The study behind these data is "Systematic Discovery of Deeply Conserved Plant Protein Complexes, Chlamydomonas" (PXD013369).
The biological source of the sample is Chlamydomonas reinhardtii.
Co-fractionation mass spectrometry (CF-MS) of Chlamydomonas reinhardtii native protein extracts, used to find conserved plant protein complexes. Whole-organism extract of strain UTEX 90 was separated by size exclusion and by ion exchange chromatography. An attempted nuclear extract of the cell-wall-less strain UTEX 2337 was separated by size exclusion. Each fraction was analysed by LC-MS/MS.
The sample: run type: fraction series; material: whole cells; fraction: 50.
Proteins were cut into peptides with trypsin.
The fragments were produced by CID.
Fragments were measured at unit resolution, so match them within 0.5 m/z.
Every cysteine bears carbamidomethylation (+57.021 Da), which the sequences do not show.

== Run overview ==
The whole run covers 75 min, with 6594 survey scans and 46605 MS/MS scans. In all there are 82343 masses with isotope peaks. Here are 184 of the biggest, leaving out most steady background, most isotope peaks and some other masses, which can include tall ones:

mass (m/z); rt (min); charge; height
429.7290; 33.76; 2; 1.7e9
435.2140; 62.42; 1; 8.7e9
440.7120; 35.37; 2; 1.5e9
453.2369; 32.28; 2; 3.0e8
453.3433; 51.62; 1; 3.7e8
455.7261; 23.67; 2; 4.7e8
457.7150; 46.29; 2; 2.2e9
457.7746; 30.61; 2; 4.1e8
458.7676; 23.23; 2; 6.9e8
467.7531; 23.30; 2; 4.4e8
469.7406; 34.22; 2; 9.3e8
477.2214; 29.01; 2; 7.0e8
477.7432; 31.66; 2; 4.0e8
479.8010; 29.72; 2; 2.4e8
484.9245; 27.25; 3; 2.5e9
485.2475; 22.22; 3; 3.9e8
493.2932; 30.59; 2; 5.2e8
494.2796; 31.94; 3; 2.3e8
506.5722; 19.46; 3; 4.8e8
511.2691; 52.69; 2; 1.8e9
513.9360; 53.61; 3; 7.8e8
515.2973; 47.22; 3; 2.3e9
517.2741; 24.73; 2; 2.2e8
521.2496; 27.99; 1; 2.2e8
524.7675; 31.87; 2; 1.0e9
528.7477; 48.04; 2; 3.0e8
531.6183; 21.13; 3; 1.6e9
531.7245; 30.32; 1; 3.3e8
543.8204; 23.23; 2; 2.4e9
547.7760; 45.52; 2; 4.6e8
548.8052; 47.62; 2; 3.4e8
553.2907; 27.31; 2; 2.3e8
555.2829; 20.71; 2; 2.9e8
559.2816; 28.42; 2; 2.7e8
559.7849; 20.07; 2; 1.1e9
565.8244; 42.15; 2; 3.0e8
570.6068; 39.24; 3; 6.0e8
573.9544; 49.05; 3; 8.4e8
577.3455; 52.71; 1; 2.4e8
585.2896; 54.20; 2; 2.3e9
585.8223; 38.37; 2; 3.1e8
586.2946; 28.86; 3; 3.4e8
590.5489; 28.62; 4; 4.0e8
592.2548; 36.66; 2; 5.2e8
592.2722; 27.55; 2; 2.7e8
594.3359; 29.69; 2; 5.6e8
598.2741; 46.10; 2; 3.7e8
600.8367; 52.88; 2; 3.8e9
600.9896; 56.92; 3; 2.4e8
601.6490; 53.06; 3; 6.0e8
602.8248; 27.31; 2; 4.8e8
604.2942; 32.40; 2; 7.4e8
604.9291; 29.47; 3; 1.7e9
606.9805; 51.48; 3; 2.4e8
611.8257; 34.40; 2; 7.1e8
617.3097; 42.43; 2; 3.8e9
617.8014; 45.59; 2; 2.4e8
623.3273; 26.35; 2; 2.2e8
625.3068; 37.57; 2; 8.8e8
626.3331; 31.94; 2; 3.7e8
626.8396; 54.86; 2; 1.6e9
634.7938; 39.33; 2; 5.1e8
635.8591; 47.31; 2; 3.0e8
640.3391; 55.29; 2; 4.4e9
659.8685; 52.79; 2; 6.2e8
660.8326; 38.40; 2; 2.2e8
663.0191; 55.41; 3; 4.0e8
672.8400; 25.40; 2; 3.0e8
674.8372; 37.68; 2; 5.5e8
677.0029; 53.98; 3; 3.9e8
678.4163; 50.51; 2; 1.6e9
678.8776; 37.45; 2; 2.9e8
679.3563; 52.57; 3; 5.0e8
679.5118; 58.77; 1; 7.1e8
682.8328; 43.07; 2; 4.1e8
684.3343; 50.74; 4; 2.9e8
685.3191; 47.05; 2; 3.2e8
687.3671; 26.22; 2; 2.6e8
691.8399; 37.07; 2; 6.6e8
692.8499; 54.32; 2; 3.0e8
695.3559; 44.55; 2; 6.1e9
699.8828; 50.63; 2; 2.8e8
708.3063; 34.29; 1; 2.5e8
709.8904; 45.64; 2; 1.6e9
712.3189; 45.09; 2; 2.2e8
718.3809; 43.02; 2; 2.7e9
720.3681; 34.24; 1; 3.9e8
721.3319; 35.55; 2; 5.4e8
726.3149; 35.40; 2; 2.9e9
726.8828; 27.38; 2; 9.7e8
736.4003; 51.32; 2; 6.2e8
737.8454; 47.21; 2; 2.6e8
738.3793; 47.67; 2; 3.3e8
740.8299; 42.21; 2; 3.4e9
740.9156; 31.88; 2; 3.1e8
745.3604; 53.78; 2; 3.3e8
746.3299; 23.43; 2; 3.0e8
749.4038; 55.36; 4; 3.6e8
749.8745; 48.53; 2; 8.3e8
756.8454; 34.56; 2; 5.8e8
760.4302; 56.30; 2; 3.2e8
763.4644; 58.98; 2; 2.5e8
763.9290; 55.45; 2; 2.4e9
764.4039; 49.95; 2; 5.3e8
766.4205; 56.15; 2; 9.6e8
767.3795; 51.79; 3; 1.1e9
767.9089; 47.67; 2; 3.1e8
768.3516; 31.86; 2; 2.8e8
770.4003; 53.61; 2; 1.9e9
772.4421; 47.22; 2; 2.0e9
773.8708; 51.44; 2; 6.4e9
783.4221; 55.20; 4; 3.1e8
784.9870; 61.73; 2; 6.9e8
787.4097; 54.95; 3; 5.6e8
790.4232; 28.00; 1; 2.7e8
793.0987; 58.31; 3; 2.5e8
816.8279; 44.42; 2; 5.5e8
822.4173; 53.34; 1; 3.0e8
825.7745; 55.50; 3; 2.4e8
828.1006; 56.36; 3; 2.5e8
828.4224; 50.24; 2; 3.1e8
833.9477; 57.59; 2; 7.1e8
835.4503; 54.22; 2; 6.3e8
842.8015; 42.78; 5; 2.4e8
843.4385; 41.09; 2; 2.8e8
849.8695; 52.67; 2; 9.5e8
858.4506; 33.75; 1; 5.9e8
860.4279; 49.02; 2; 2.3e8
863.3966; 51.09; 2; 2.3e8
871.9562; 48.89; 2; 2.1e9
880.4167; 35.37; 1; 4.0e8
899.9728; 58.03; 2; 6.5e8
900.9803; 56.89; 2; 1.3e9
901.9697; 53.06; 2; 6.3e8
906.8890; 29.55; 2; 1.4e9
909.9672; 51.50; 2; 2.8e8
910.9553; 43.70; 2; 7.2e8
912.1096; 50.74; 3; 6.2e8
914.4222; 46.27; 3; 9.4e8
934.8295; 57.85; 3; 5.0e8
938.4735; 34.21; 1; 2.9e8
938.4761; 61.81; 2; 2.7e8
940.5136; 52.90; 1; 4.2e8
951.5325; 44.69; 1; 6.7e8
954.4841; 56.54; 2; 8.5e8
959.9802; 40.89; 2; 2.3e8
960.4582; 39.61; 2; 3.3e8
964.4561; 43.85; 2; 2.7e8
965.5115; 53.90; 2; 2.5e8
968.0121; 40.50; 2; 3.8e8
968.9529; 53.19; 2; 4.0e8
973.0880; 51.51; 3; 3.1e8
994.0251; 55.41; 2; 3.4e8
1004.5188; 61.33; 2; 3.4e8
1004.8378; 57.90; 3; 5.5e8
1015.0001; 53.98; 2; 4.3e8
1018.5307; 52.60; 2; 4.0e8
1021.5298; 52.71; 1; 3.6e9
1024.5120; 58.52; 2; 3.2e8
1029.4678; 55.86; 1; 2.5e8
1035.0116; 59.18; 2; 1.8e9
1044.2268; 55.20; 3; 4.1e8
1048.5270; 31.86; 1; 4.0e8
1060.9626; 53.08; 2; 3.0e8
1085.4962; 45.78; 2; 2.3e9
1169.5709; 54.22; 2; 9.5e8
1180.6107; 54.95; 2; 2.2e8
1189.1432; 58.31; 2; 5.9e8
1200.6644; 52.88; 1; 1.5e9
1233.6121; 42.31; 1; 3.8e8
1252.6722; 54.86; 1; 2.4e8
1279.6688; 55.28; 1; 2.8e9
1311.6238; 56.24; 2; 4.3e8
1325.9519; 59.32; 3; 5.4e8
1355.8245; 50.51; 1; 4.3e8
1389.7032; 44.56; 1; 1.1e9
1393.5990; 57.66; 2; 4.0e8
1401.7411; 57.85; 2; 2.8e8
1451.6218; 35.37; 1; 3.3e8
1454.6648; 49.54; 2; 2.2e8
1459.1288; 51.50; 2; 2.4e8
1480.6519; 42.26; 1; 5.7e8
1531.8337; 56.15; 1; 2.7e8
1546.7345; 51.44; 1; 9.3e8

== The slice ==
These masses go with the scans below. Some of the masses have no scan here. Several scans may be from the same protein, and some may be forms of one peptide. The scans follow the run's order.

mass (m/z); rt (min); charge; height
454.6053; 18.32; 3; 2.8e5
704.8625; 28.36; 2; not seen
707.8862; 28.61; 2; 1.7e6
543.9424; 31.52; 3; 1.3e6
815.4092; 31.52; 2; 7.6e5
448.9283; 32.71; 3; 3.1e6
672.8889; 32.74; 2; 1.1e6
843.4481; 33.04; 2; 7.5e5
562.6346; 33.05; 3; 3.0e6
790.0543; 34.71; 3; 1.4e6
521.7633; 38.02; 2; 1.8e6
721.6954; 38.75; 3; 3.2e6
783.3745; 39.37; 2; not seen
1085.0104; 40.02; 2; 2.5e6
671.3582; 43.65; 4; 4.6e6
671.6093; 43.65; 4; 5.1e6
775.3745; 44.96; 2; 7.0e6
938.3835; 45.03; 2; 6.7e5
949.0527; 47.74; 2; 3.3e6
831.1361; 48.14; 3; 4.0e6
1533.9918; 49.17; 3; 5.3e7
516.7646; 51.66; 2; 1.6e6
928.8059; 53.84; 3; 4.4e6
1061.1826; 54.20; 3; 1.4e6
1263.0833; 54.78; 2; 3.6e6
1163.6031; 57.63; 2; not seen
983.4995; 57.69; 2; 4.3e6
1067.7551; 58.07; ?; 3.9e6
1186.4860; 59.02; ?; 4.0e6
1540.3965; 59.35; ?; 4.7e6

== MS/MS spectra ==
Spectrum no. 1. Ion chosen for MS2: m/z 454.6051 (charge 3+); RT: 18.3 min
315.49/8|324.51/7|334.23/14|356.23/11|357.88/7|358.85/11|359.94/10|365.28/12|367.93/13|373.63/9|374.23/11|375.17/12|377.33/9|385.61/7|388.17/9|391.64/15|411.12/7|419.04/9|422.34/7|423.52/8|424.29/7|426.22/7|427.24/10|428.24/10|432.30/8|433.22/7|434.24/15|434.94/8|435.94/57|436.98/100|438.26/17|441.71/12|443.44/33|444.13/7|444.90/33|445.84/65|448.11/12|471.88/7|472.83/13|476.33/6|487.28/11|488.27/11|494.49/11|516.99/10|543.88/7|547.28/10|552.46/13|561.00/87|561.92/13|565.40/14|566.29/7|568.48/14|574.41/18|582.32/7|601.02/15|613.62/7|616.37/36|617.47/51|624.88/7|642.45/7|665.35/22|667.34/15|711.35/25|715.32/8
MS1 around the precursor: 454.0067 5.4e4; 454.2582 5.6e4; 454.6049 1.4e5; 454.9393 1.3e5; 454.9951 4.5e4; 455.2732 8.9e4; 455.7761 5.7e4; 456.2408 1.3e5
Fragment annotation:
y3 375.17
y6 616.37
y7 715.32
y11++ 561.00
y12++ 617.47
b7++ 373.63
b10++ 494.49
b11++ 543.88
First choice: KLPNHGVGAIVTR [0.95]
Source protein: Uncharacterized protein (CHLRE_06g283350v5, A0A2K3DPT3)

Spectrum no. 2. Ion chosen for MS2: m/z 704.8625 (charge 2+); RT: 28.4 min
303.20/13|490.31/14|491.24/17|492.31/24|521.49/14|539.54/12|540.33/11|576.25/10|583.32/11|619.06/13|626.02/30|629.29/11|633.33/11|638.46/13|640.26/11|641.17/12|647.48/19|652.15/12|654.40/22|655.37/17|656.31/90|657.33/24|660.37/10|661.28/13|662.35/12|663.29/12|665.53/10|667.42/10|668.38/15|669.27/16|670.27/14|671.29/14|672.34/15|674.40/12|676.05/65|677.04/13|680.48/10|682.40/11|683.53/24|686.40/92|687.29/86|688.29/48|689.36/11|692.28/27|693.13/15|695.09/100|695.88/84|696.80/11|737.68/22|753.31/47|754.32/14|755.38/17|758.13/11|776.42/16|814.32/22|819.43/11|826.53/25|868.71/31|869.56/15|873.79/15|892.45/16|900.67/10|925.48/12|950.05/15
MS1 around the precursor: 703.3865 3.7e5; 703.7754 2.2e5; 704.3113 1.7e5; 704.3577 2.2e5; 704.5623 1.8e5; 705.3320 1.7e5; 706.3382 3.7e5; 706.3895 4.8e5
Fragment annotation:
y2 303.20
y6 656.31
y7 755.38
y8 826.53
y9 925.48
y13++ 669.27
b6 583.32
b8 753.31
y6 iso1 657.33
b8 iso1 754.32
First choice: AGPEEVAVPNAAQR [0.90]
Source protein: Flavin-containing monooxygenase (CHLRE_13g603176v5, A0A2K3D1A2)

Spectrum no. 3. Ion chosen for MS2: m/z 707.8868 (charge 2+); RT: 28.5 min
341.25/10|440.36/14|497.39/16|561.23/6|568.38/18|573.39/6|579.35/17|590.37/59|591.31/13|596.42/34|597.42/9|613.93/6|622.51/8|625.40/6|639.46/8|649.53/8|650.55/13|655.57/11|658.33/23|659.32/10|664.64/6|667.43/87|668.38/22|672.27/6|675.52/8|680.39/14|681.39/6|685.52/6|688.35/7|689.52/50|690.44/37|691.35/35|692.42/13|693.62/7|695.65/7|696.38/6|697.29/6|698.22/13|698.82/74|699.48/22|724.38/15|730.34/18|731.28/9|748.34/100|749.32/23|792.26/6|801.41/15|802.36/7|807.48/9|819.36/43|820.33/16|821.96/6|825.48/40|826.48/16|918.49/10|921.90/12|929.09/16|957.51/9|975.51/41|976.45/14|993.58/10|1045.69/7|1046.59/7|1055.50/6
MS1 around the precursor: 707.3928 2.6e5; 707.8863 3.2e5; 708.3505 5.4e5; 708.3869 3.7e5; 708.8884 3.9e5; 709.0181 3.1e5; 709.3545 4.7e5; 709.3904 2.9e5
Fragment annotation:
y6 590.37
y8 748.34
y9 819.36
y10 918.49
y11 975.51
b4 341.25
b5 440.36
b6 497.39
b7 596.42
b8 667.43
b9 724.38
b10 825.48
y8-H2O 730.34
y9-H2O 801.41
y11-H2O 957.51
b10-H2O 807.48
a7 568.38
a8 639.46
a9 696.38
parent-H2O++ 698.82
y6 iso1 591.31
b7 iso1 597.42
b8 iso1 668.38
y8-H2O iso1 731.28
y8 iso1 749.32
y9 iso1 820.33
b10 iso1 826.48
y11 iso1 976.45
First choice: AVVAVGVAGTPSSSGR [0.99]
Source protein: Uncharacterized protein (CHLRE_06g278900v5, A0A2K3DPJ7)

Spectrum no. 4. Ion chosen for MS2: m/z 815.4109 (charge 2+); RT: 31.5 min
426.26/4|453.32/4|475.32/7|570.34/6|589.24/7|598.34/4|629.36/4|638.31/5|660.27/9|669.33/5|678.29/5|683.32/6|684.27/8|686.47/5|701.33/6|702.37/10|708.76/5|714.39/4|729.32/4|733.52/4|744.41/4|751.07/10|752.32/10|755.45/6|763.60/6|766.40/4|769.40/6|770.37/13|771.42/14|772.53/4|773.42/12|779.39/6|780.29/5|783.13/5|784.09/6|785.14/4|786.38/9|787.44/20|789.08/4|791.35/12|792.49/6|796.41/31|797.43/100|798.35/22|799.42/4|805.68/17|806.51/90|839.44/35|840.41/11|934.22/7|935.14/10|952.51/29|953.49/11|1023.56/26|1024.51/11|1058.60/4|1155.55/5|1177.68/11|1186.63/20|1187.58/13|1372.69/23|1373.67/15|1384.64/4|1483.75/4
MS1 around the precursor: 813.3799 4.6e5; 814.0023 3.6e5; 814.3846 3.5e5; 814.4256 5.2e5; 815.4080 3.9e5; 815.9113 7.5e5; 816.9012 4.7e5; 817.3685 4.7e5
Fragment annotation:
y4 475.32
y5 638.31
y6 752.32
y7 839.44
y8 952.51
y9 1023.56
y10 1186.63
y12 1372.69
y13++ 751.07
b6 678.29
b7 791.35
b10 1155.55
b12 1384.64
b4-H2O 426.26
b5-H2O 589.24
b6-H2O 660.27
b7-H2O 773.42
parent-H2O++ 806.51
b7 iso1 792.49
y7 iso1 840.41
y8 iso1 953.49
y9 iso1 1024.51
y10 iso1 1187.58
y12 iso1 1373.67
First choice: EKGEYALSNYTQVK [0.99]
Source protein: Aldehyde dehydrogenase domain-containing protein (CHLRE_12g500150v5, A0A2K3D399)

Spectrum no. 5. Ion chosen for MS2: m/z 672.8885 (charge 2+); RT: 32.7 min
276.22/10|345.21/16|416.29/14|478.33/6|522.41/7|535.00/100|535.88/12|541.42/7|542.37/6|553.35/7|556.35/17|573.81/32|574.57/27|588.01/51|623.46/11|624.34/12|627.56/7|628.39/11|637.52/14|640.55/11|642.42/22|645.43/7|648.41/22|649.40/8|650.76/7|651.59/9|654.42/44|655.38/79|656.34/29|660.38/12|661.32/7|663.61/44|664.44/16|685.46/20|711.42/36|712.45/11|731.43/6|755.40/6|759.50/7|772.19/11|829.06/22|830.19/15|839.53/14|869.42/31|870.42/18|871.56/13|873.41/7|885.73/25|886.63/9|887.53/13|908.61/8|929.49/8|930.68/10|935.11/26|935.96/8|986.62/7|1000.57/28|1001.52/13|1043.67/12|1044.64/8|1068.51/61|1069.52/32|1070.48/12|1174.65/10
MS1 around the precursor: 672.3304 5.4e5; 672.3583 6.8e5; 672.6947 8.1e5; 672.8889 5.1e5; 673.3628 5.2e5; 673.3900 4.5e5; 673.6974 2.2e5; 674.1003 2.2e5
Fragment annotation:
y3 345.21
y4 416.29
y7 711.42
y8 839.53
y9 986.62
y10 1043.67
y10++ 522.41
y11 1174.65
y11++ 588.01
y12++ 637.52
b7 731.43
b9 929.49
b10 1000.57
a5 478.33
parent-H2O++ 663.61
y7 iso1 712.45
b10 iso1 1001.52
y10 iso1 1044.64
First choice: AVMGFKPVVAPTK [0.99]
Source protein: Glycine--tRNA ligase (CHLRE_05g233800v5, A0A2K3DRT1)

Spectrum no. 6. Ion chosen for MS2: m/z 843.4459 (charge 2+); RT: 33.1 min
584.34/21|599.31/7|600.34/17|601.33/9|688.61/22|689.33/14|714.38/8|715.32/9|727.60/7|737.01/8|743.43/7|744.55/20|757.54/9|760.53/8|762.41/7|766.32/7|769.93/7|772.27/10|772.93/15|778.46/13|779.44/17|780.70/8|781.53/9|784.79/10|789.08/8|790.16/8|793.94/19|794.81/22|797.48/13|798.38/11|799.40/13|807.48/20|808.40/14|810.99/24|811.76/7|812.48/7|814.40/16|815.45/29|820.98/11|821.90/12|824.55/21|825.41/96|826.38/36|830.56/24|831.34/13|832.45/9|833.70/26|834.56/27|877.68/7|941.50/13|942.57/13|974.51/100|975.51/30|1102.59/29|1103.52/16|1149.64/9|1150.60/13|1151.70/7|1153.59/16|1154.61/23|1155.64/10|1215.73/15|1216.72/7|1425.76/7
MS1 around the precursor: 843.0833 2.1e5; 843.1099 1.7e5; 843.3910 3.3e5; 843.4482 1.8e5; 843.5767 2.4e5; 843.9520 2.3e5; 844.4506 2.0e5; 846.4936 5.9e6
Fragment annotation:
y8 877.68
y9 974.51
y10 1102.59
y11 1215.73
y13++ 737.01
b6 584.34
b13 1425.76
parent-H2O++ 834.56
y9 iso1 975.51
y10 iso1 1103.52
y11 iso1 1216.72
First choice: AAAEQLKPCTLELGGK [0.99]
Source protein: Aldehyde dehydrogenase domain-containing protein (CHLRE_12g500150v5, A0A2K3D399)

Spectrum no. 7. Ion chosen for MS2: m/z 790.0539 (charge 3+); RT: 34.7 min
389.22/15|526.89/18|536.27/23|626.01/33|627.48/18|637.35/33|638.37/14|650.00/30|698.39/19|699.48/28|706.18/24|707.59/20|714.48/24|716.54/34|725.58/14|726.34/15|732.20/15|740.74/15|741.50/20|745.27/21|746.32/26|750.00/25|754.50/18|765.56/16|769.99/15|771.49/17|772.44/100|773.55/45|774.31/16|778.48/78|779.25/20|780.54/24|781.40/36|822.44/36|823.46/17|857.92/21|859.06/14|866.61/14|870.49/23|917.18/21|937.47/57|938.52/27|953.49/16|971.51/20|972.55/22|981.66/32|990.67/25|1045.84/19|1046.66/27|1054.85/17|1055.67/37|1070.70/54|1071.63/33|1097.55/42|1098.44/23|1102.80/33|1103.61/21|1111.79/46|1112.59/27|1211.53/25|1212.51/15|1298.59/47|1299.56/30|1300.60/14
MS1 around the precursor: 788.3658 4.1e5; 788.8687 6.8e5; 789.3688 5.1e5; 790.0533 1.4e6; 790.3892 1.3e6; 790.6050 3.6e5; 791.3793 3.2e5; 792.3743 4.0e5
Fragment annotation:
y3 389.22
y4 536.27
y5 637.35
y7 822.44
y8 937.47
y9 1097.55
y10 1211.53
y11 1298.59
y11++ 650.00
y12++ 699.48
y13++ 750.00
b7 698.39
b9 870.49
b10 971.51
b11 1070.70
b14++ 716.54
b17++ 866.61
b18++ 917.18
b19++ 990.67
b20++ 1054.85
b21++ 1111.79
b8-H2O 781.40
b10-H2O 953.49
b11-H2O++ 526.89
b13-H2O++ 627.48
b14-H2O++ 707.59
b19-H2O++ 981.66
a8 771.49
y6 or b15-NH3++ 765.56
y5 iso1 638.37
y7 iso1 823.46
y8 iso1 938.52
b11 iso1 1071.63
y9 iso1 1098.44
y10 iso1 1212.51
y11 iso1 1299.56
First choice: AKLEAGQTATVSNCDGQTFEIK [0.99]
Source protein: Glycine--tRNA ligase (CHLRE_05g233800v5, A0A2K3DRT1)

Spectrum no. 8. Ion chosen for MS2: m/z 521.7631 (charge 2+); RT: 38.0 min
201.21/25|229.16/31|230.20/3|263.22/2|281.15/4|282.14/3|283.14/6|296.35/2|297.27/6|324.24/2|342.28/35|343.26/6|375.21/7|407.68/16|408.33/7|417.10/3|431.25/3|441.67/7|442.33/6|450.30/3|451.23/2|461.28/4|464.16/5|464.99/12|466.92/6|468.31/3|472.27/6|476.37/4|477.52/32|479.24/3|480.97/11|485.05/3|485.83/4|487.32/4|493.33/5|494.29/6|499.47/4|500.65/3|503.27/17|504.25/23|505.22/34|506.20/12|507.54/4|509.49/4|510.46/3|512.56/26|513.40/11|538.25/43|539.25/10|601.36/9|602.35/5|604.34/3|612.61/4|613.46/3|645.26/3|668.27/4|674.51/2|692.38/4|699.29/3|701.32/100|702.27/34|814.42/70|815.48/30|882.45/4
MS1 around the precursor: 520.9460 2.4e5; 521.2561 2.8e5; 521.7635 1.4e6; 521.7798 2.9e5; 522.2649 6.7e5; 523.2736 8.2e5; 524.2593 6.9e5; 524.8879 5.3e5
Fragment annotation:
y4 375.21
y5 538.25
y6 701.32
y7 814.42
y7++ 407.68
b2 229.16
b3 342.28
b4 505.22
b5 668.27
b3-H2O 324.24
b4-H2O 487.32
a2 201.21
parent-H2O++ 512.56
b4 iso1 506.20
y5 iso1 539.25
y6 iso1 702.27
y7 iso1 815.48
First choice: DLLYYNGGK [0.99]
Source protein: Glycine--tRNA ligase (CHLRE_05g233800v5, A0A2K3DRT1)

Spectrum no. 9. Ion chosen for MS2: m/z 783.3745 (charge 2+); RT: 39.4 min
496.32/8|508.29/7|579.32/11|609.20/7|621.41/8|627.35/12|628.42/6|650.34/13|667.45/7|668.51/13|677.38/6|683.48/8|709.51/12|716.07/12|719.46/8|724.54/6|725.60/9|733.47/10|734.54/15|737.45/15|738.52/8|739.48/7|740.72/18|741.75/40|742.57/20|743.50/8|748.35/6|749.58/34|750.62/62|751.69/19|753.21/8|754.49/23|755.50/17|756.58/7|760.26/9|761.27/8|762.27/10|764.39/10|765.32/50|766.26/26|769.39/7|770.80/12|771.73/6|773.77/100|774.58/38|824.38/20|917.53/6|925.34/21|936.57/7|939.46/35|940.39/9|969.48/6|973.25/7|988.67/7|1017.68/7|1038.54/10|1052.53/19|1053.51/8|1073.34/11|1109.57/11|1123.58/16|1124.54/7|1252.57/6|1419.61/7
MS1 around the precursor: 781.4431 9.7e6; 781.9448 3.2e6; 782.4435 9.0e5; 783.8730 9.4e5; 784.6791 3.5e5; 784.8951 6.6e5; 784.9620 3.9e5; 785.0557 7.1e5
Fragment annotation:
y4 508.29
y5 579.32
y6 650.34
y7 737.45
y8 824.38
y9 939.46
y10 1052.53
y11 1123.58
y12 1252.57
y13++ 683.48
b6 627.35
b14 1419.61
y7-H2O 719.46
b5-H2O 496.32
b10-H2O 969.48
b6 iso1 628.42
y7 iso1 738.52
y9 iso1 940.39
y10 iso1 1053.51
y11 iso1 1124.54
First choice: EALEALDSSAAM(+15.99)DVK [0.99]
Source protein: Glycine--tRNA ligase (CHLRE_05g233800v5, A0A2K3DRT1)

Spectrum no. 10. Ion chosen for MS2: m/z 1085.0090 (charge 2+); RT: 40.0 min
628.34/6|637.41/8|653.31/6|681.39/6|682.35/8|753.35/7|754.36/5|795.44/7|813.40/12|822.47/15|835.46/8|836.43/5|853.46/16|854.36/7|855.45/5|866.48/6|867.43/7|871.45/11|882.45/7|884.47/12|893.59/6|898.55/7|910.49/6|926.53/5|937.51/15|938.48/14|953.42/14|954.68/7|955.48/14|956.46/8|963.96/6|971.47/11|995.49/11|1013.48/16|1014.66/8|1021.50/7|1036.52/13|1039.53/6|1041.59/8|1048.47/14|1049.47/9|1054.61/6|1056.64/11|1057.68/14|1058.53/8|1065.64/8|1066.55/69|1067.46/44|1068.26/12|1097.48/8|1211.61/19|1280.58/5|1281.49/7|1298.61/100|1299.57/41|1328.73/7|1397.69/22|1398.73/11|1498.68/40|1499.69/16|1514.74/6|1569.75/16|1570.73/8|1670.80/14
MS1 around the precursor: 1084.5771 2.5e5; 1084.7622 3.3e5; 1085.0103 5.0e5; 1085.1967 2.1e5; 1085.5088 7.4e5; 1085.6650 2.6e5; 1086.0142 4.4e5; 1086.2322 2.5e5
Compared with scan 7, this peptide measures about 199.14 Da lighter. Recurring here: that scan's y5, y7, y8, y9, y10 and y11. Moved by the same mass: that scan's b11 to 871.45 (b9 here).
Fragment annotation:
y5 637.41
y7 822.47
y8 937.51
y9 1097.48
y10 1211.61
y11 1298.61
y12 1397.69
y13 1498.68
y14 1569.75
y15 1670.80
y18++ 963.96
b9 871.45
y11-H2O 1280.58
y11-NH3 1281.49
b7-H2O 653.31
b9-H2O 853.46
b11-H2O 1054.61
b15-H2O 1514.74
y11 iso1 1299.57
y12 iso1 1398.73
y13 iso1 1499.69
y14 iso1 1570.73
First choice: LEAGQTATVSNCDGQTFEIK [0.99]
Source protein: Glycine--tRNA ligase (CHLRE_05g233800v5, A0A2K3DRT1)

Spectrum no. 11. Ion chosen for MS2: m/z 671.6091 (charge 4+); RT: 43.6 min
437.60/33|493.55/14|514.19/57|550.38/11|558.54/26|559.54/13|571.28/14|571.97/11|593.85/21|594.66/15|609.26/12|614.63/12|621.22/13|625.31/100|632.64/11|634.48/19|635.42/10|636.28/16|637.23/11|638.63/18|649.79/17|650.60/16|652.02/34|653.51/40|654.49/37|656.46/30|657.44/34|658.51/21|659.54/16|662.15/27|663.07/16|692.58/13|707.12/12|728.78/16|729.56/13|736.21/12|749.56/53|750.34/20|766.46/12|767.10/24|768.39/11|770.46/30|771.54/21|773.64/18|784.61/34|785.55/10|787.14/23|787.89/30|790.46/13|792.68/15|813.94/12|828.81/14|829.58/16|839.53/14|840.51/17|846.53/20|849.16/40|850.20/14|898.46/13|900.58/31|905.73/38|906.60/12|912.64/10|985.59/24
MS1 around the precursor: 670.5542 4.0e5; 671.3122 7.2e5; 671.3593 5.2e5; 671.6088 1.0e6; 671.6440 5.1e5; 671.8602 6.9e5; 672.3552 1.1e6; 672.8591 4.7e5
Fragment annotation:
y6 656.46
y7 770.46
y8 898.46
y12++ 692.58
y14++ 784.61
y15++ 849.16
y16++ 905.73
b5 550.38
b10++ 558.54
b13++ 707.12
First choice: ADHLLEGHLEALLEDKKNPVSPEK at M+1 [0.99]
Source protein: Glycine--tRNA ligase (CHLRE_05g233800v5, A0A2K3DRT1)

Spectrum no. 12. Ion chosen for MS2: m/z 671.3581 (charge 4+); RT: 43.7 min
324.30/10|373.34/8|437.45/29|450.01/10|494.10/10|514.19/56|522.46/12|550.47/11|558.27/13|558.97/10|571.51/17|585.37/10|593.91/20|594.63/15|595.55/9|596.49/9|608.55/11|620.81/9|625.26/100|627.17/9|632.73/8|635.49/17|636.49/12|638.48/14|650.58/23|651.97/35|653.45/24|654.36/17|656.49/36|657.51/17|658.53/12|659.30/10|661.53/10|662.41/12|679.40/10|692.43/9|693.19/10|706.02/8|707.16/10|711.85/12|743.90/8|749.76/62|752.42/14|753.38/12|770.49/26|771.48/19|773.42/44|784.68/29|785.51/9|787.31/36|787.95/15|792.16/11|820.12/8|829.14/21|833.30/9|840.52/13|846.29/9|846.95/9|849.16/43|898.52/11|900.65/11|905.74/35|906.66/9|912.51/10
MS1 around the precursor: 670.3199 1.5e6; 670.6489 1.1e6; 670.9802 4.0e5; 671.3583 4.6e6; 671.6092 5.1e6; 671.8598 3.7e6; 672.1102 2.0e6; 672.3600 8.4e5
Fragment annotation:
y3 373.34
y6 656.49
y7 770.49
y8 898.52
y9++ 514.19
y12++ 692.43
y14++ 784.68
y15++ 849.16
y16++ 905.74
y21+++ 787.31
b3 324.30
b5 550.47
b6 679.40
b12++ 650.58
b13++ 707.16
b15++ 829.14
b4 or b8++ 437.45
y6 iso1 657.51
First choice: ADHLLEGHLEALLEDKKNPVSPEK [0.99]
Source protein: Glycine--tRNA ligase (CHLRE_05g233800v5, A0A2K3DRT1)

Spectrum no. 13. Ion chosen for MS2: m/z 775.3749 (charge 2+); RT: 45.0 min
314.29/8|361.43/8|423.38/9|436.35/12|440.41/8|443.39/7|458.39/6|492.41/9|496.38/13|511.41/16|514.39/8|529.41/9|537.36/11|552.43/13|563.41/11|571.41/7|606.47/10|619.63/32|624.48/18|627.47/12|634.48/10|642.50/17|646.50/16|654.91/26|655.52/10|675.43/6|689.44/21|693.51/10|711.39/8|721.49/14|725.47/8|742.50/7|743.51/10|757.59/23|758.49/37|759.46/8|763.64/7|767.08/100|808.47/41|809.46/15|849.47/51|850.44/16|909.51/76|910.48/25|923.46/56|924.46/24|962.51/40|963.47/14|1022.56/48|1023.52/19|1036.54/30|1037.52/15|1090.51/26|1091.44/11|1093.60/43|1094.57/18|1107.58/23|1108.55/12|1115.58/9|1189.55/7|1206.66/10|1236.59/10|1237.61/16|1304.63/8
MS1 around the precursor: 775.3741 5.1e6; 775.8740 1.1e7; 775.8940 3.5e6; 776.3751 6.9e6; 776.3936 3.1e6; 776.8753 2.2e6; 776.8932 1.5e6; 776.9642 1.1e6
Against scan 9, the neutral mass is about 16.00 Da lighter. Shared peaks include scan 9's b6. Moved by the same mass: scan 9's y4 to 492.41, y5 to 563.41, y6 to 634.48, y7 to 721.49, y8 to 808.47.
Fragment annotation:
y4 492.41
y5 563.41
y6 634.48
y7 721.49
y8 808.47
y9 923.46
y10 1036.54
y11 1107.58
y12 1236.59
y13++ 675.43
b3 314.29
b4 443.39
b5 514.39
b6 627.47
b7 742.50
b12 1189.55
b13 1304.63
y11-NH3 1090.51
b5-H2O 496.38
b7-NH3 725.47
y8 iso1 809.46
y9 iso1 924.46
y10 iso1 1037.52
y11-NH3 iso1 1091.44
y11 iso1 1108.55
First choice: EALEALDSSAAMDVK [0.99]
Source protein: Glycine--tRNA ligase (CHLRE_05g233800v5, A0A2K3DRT1)

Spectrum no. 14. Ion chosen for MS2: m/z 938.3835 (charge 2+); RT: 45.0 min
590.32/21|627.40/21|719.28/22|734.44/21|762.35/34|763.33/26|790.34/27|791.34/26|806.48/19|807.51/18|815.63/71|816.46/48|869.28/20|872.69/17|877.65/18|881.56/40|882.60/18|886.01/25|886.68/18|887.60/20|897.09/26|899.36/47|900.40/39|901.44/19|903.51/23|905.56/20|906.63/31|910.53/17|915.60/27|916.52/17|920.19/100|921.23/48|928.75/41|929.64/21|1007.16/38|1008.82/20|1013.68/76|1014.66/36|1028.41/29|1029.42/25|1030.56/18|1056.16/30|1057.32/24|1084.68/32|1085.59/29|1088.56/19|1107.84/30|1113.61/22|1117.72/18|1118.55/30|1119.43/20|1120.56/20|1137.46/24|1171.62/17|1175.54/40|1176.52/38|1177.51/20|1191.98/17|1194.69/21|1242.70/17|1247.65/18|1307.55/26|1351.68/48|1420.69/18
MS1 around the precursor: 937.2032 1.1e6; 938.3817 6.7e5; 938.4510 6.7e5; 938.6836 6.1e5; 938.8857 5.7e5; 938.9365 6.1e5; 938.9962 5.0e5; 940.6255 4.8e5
Fragment annotation:
y5 762.35
y6 899.36
y7 1028.41
y8 1175.54
y11++ 815.63
parent-H2O++ 928.75
First choice: IMYCMFEHCYYTR at M+2 [0.75]
Source protein: Glycine--tRNA ligase (CHLRE_05g233800v5, A0A2K3DRT1), if the peptide is right

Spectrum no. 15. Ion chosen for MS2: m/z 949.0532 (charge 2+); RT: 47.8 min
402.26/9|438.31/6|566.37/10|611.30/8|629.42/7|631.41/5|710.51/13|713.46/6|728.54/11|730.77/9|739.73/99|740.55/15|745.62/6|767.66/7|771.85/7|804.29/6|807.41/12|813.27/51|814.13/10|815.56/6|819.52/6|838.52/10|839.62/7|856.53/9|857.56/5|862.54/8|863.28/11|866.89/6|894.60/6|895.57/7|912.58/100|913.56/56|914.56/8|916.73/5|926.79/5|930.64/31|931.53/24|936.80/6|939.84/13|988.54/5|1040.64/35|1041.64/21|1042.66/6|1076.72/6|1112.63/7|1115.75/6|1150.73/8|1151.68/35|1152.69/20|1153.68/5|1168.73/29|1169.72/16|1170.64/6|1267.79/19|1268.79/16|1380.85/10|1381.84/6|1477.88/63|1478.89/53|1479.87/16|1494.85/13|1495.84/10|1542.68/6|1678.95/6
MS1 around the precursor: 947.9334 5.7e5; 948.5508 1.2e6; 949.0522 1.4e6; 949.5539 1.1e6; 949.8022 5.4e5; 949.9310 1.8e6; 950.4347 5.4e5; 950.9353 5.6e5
Fragment annotation:
y4 402.26
y6 631.41
y8 815.56
y9 912.58
y10 1040.64
y11 1168.73
y12 1267.79
y13 1380.85
y14 1477.88
y14++ 739.73
y15++ 813.27
y16++ 862.54
b6 629.42
b7 728.54
b8 856.53
b14 1494.85
b16 1678.95
y9-H2O 894.60
y9-NH3 895.57
y11-H2O 1150.73
y11-NH3 1151.68
b6-H2O 611.30
b7-H2O 710.51
b8-H2O 838.52
parent-H2O++ 939.84
b8 iso1 857.56
y9 iso1 913.56
y10 iso1 1041.64
y11 iso1 1169.72
y12 iso1 1268.79
y13 iso1 1381.84
y14 iso1 1478.89
b14 iso1 1495.84
First choice: ATVFPLVQKPALNDLAAK at M+1 [0.99]
Source protein: Glycine--tRNA ligase (CHLRE_05g233800v5, A0A2K3DRT1)

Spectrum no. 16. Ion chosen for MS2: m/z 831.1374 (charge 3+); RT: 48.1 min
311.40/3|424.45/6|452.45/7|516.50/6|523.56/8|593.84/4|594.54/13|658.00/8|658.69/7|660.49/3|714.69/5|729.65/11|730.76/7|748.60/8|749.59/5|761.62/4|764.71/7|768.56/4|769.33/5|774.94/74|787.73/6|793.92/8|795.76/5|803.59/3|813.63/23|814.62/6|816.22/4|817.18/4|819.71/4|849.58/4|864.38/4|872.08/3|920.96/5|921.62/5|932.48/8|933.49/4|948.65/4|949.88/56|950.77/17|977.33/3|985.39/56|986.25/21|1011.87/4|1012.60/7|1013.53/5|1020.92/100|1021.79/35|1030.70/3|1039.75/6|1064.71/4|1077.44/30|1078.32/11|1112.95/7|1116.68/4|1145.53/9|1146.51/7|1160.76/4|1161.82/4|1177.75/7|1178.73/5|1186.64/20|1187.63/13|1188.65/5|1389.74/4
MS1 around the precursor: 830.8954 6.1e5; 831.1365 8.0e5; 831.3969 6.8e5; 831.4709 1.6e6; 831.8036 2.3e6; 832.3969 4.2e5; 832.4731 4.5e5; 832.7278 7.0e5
Fragment annotation:
y6 660.49
y7 761.62
y11 1186.64
y12++ 658.00
y13++ 714.69
y15++ 813.63
y16++ 864.38
y18++ 949.88
y19++ 985.39
y20++ 1020.92
y21++ 1077.44
y22++ 1112.95
b5 452.45
b6 523.56
b7 594.54
b12 1064.71
b13 1177.75
b21++ 1030.70
b23++ 1116.68
b10-NH3 849.58
b11-NH3 948.65
y24+++ or b17-NH3++ 793.92
b13 iso1 1178.73
y11 iso1 1187.63
First choice: LGPALAAGNTVVLKPAEQTPMTALK [0.99]
Source protein: Aldehyde dehydrogenase domain-containing protein (CHLRE_12g500150v5, A0A2K3D399)

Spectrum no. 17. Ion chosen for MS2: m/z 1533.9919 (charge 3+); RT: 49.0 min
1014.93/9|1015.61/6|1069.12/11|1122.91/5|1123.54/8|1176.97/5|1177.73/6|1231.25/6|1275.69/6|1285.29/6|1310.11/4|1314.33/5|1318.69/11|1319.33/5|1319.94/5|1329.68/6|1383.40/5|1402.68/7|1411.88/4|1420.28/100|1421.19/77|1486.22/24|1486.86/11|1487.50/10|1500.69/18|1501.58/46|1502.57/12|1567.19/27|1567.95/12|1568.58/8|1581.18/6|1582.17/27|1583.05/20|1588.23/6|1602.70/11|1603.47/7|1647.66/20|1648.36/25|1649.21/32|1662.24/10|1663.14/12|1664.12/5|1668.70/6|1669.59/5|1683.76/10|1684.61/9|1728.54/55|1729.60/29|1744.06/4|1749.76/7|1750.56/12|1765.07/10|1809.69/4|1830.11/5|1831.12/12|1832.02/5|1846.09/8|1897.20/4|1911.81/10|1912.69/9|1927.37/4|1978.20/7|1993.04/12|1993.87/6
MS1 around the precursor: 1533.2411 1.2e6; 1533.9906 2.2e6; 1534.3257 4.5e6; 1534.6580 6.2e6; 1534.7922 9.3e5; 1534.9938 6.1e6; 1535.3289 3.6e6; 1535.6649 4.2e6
Fragment annotation: none made
First choice: unidentified

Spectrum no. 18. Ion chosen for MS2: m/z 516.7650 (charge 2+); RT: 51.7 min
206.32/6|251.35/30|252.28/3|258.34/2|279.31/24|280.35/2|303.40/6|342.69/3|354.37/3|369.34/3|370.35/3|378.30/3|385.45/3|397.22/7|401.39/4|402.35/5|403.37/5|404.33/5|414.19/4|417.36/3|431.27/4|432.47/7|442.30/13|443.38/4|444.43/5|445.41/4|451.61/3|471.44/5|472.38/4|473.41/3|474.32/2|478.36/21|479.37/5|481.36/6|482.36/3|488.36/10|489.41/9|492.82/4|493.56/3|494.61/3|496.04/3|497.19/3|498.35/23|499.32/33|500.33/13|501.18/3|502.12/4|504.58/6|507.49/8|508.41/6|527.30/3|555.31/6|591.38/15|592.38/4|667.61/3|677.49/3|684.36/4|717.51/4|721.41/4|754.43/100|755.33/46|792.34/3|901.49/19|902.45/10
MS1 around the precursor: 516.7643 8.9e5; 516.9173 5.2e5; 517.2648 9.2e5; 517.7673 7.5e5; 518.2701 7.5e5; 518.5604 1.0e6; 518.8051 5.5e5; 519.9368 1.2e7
Fragment annotation:
y4 478.36
y5 591.38
y6 754.43
y7 901.49
b2 279.31
b3 442.30
b4 555.31
b6-H2O 721.41
a3 414.19
a4 527.30
b3 iso1 443.38
y4 iso1 479.37
y5 iso1 592.38
y6 iso1 755.33
y7 iso1 902.45
First choice: MFYIPSFK [0.95]
Source protein: Glycine--tRNA ligase (CHLRE_05g233800v5, A0A2K3DRT1)

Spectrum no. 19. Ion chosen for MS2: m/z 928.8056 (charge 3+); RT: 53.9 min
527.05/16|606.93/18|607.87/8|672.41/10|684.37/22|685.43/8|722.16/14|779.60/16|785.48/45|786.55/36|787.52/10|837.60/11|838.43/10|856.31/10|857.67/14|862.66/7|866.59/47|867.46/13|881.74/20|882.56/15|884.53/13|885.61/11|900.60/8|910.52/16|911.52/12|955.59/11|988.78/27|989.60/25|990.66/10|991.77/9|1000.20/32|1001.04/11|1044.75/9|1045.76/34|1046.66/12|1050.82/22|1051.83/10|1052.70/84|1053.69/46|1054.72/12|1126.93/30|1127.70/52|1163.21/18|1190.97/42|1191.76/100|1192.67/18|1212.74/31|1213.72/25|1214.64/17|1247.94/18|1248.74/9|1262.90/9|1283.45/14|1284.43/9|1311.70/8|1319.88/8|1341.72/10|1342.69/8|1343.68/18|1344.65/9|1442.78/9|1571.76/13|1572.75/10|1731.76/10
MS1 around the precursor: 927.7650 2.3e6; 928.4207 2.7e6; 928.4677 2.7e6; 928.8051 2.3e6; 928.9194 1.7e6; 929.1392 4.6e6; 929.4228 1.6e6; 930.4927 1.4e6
Fragment annotation:
y6 684.37
y7 785.48
y8 884.53
y9 955.59
y10 1052.70
y10++ 527.05
y11 1212.74
y11++ 606.93
b11 1343.68
b11++ 672.41
b12 1442.78
b12++ 722.16
b13 1571.76
b14 1731.76
b14++ 866.59
b17++ 1000.20
b18++ 1050.82
b22++ 1262.90
b14-H2O++ 857.67
y12 or y23++ 1341.72
y6 iso1 685.43
y10 iso1 1053.69
y11 iso1 1213.72
b11 iso1 1344.65
b13 iso1 1572.75
First choice: THFVLEENMLEVECPAVTPEVVLK at M+1 [0.99]
Source protein: Glycine--tRNA ligase (CHLRE_05g233800v5, A0A2K3DRT1)

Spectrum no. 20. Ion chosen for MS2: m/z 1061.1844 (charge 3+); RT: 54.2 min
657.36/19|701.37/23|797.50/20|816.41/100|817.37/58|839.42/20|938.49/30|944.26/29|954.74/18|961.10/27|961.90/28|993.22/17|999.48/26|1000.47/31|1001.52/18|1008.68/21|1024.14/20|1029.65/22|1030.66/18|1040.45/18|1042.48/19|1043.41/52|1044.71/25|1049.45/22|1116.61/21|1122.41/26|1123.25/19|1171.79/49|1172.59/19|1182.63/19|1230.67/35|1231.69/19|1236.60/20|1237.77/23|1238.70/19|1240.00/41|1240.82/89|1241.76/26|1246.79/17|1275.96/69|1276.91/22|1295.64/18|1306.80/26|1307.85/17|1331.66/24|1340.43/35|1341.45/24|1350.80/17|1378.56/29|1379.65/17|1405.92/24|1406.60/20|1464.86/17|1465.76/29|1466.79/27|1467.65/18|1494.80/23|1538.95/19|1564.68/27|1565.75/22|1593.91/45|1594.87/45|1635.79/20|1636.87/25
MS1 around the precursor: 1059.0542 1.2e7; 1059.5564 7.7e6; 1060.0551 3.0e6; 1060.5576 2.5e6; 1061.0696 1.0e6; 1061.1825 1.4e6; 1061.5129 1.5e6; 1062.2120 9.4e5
Fragment annotation:
y6 816.41
y10 1230.67
y17++ 1000.47
y19++ 1122.41
y20++ 1171.79
y21++ 1240.00
y22++ 1275.96
y23++ 1340.43
y24++ 1405.92
b8 839.42
b9 938.49
b11 1182.63
b12 1295.64
b14 1494.80
b25++ 1378.56
y5-H2O 701.37
y6 iso1 817.37
First choice: LADAMEAHVDELAQLETLDNGKPFFYSR at M+1 [0.70]; LADAMEAHVDELAQLETLDN(+0.98)GKPFFYSR [0.30]
Deamidation and a 13C precursor both add about 1 Da.
Source protein: Aldehyde dehydrogenase domain-containing protein (CHLRE_12g500150v5, A0A2K3D399)

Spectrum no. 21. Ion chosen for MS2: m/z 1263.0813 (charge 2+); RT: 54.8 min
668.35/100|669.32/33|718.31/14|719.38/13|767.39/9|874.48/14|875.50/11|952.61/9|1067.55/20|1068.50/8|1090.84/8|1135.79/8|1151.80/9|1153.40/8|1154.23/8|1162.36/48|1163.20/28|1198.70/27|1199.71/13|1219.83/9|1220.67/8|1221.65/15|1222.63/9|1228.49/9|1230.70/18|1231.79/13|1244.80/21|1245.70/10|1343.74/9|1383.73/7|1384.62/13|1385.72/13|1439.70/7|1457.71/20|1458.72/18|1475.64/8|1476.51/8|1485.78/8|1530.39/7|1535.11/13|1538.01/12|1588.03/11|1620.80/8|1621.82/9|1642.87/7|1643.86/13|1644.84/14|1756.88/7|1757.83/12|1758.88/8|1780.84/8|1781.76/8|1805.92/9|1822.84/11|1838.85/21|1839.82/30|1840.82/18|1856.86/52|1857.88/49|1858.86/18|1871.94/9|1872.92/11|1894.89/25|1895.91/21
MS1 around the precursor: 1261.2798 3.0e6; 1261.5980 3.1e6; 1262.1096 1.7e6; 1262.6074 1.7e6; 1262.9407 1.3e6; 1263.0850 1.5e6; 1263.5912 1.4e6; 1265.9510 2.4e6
Fragment annotation:
y6 668.35
y7 767.39
y9 952.61
y10 1067.55
y11 1230.70
y12 1343.74
y13 1457.71
y14 1620.80
y15 1780.84
y16 1895.91
y21++ 1219.83
b9 1068.50
y13-H2O 1439.70
b16-H2O 1839.82
y6 iso1 669.32
y11 iso1 1231.79
y14 iso1 1621.82
y15 iso1 1781.76
First choice: SGTVWVN(+0.98)CYNLYDNAVPFGGYK [0.80]; SGTVWVNCYNLYDNAVPFGGYK at M+1 [0.05]
Deamidation and a 13C precursor both add about 1 Da.
Source protein: Aldehyde dehydrogenase domain-containing protein (CHLRE_12g500150v5, A0A2K3D399)

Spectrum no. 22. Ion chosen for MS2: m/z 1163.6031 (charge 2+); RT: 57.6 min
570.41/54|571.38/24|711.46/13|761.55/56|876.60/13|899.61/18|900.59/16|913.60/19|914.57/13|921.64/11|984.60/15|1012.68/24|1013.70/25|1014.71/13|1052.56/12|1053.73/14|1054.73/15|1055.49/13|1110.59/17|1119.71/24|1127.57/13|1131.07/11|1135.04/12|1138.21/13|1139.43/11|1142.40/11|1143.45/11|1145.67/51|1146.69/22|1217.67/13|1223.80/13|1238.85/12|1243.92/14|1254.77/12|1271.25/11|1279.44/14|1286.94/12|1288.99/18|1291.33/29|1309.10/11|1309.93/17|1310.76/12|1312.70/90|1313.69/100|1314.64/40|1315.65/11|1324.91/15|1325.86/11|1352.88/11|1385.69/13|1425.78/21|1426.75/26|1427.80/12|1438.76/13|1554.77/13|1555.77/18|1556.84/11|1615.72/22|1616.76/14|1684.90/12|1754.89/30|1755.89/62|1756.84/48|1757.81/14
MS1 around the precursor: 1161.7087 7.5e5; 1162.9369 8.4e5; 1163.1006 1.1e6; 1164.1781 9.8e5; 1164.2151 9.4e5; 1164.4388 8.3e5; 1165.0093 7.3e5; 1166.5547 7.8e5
Fragment annotation:
y5 570.41
y13 1312.70
y14 1425.78
y15 1554.77
b8 899.61
b9 1012.68
b17 1754.89
a9 984.60
y5 iso1 571.38
First choice: MVLLDVVELPMDEGAAAPPTQK at M+2 [0.45]
Source protein: Uncharacterized protein (CHLRE_06g278900v5, A0A2K3DPJ7), if the peptide is right

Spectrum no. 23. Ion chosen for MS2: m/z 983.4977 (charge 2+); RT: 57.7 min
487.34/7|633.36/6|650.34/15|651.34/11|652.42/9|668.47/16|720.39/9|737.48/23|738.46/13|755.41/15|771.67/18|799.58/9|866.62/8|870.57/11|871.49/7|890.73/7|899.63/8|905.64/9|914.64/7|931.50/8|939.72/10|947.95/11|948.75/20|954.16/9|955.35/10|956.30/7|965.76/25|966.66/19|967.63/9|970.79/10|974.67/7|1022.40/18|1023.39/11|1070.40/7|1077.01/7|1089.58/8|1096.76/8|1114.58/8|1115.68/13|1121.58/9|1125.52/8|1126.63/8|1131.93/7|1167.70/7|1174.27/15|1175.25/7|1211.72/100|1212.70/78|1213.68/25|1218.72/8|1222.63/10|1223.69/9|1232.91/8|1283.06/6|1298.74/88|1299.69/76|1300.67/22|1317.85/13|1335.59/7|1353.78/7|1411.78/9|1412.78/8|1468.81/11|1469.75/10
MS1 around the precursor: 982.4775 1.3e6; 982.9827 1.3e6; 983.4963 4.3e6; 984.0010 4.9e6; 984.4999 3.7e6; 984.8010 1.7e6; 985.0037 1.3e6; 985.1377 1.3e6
Fragment annotation:
y5 652.42
y6 799.58
y7 870.57
y9 1114.58
y10 1211.72
y11 1298.74
y12 1411.78
y13 1468.81
y17++ 899.63
b8 668.47
b9 755.41
b13 1167.70
b8-H2O 650.34
b9-H2O 737.48
b11-H2O 931.50
parent-H2O++ 974.67
y7 iso1 871.49
y10 iso1 1212.70
y11 iso1 1299.69
y12 iso1 1412.78
y13 iso1 1469.75
First choice: APGTGNGISPPFAFNLMFK [0.99]
Source protein: Glycine--tRNA ligase (CHLRE_05g233800v5, A0A2K3DRT1)

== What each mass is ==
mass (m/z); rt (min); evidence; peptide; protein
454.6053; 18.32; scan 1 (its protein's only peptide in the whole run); KLPNHGVGAIVTR; Uncharacterized protein (A0A2K3DPT3) (rests on one peptide)
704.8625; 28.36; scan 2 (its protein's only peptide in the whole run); AGPEEVAVPNAAQR; Flavin-containing monooxygenase (A0A2K3D1A2) (rests on one peptide)
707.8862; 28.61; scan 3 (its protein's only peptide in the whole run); AVVAVGVAGTPSSSGR; Uncharacterized protein (A0A2K3DPJ7) (rests on one peptide)
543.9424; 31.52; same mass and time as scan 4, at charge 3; EKGEYALSNYTQVK; Aldehyde dehydrogenase domain-containing protein (A0A2K3D399)
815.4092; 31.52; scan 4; EKGEYALSNYTQVK; Aldehyde dehydrogenase domain-containing protein (A0A2K3D399)
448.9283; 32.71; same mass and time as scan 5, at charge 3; AVMGFKPVVAPTK; Glycine--tRNA ligase (A0A2K3DRT1)
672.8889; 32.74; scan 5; AVMGFKPVVAPTK; Glycine--tRNA ligase (A0A2K3DRT1)
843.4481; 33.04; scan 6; AAAEQLKPCTLELGGK; Aldehyde dehydrogenase domain-containing protein (A0A2K3D399)
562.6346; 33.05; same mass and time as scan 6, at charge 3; AAAEQLKPCTLELGGK; Aldehyde dehydrogenase domain-containing protein (A0A2K3D399)
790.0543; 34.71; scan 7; AKLEAGQTATVSNCDGQTFEIK; Glycine--tRNA ligase (A0A2K3DRT1)
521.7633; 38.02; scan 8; DLLYYNGGK; Glycine--tRNA ligase (A0A2K3DRT1)
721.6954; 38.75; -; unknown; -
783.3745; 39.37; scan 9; EALEALDSSAAM(+15.99)DVK; Glycine--tRNA ligase (A0A2K3DRT1)
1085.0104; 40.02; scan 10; LEAGQTATVSNCDGQTFEIK; Glycine--tRNA ligase (A0A2K3DRT1)
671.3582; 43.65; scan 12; ADHLLEGHLEALLEDKKNPVSPEK; Glycine--tRNA ligase (A0A2K3DRT1)
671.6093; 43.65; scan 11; ADHLLEGHLEALLEDKKNPVSPEK at M+1; Glycine--tRNA ligase (A0A2K3DRT1)
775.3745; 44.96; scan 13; EALEALDSSAAMDVK; Glycine--tRNA ligase (A0A2K3DRT1)
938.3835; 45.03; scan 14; IMYCMFEHCYYTR at M+2 (uncertain); Glycine--tRNA ligase (A0A2K3DRT1), if the peptide is right
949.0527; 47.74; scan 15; ATVFPLVQKPALNDLAAK at M+1; Glycine--tRNA ligase (A0A2K3DRT1)
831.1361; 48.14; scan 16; LGPALAAGNTVVLKPAEQTPMTALK; Aldehyde dehydrogenase domain-containing protein (A0A2K3D399)
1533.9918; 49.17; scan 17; unknown; -
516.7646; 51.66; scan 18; MFYIPSFK; Glycine--tRNA ligase (A0A2K3DRT1)
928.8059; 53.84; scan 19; THFVLEENMLEVECPAVTPEVVLK at M+1; Glycine--tRNA ligase (A0A2K3DRT1)
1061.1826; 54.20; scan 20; LADAMEAHVDELAQLETLDNGKPFFYSR at M+1 (uncertain); Aldehyde dehydrogenase domain-containing protein (A0A2K3D399)
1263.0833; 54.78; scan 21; SGTVWVN(+0.98)CYNLYDNAVPFGGYK (uncertain); Aldehyde dehydrogenase domain-containing protein (A0A2K3D399)
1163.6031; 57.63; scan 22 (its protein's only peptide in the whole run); MVLLDVVELPMDEGAAAPPTQK at M+2 (only a guess); Uncharacterized protein (A0A2K3DPJ7), if the peptide is right (rests on one peptide)
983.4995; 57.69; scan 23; APGTGNGISPPFAFNLMFK; Glycine--tRNA ligase (A0A2K3DRT1)
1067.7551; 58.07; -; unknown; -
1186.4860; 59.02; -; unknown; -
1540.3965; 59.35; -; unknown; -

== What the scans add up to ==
- Scans 4, 6, 16, 20 and 21: 5 peptides of Aldehyde dehydrogenase domain-containing protein (CHLRE_12g500150v5, A0A2K3D399). These scans cover residues 126-153, 214-238, 291-306, 481-502 and 509-522 of its 534 residues.
- Scans 5, 7, 8, 9, 10, 11, 12, 13, 15, 18, 19 and 23: 10 peptides of Glycine--tRNA ligase (CHLRE_05g233800v5, A0A2K3DRT1). These scans cover residues 88-95, 123-146, 170-193, 223-241, 268-276, 476-512 and 563-593 of its 692 residues. Scan 14 may belong here too.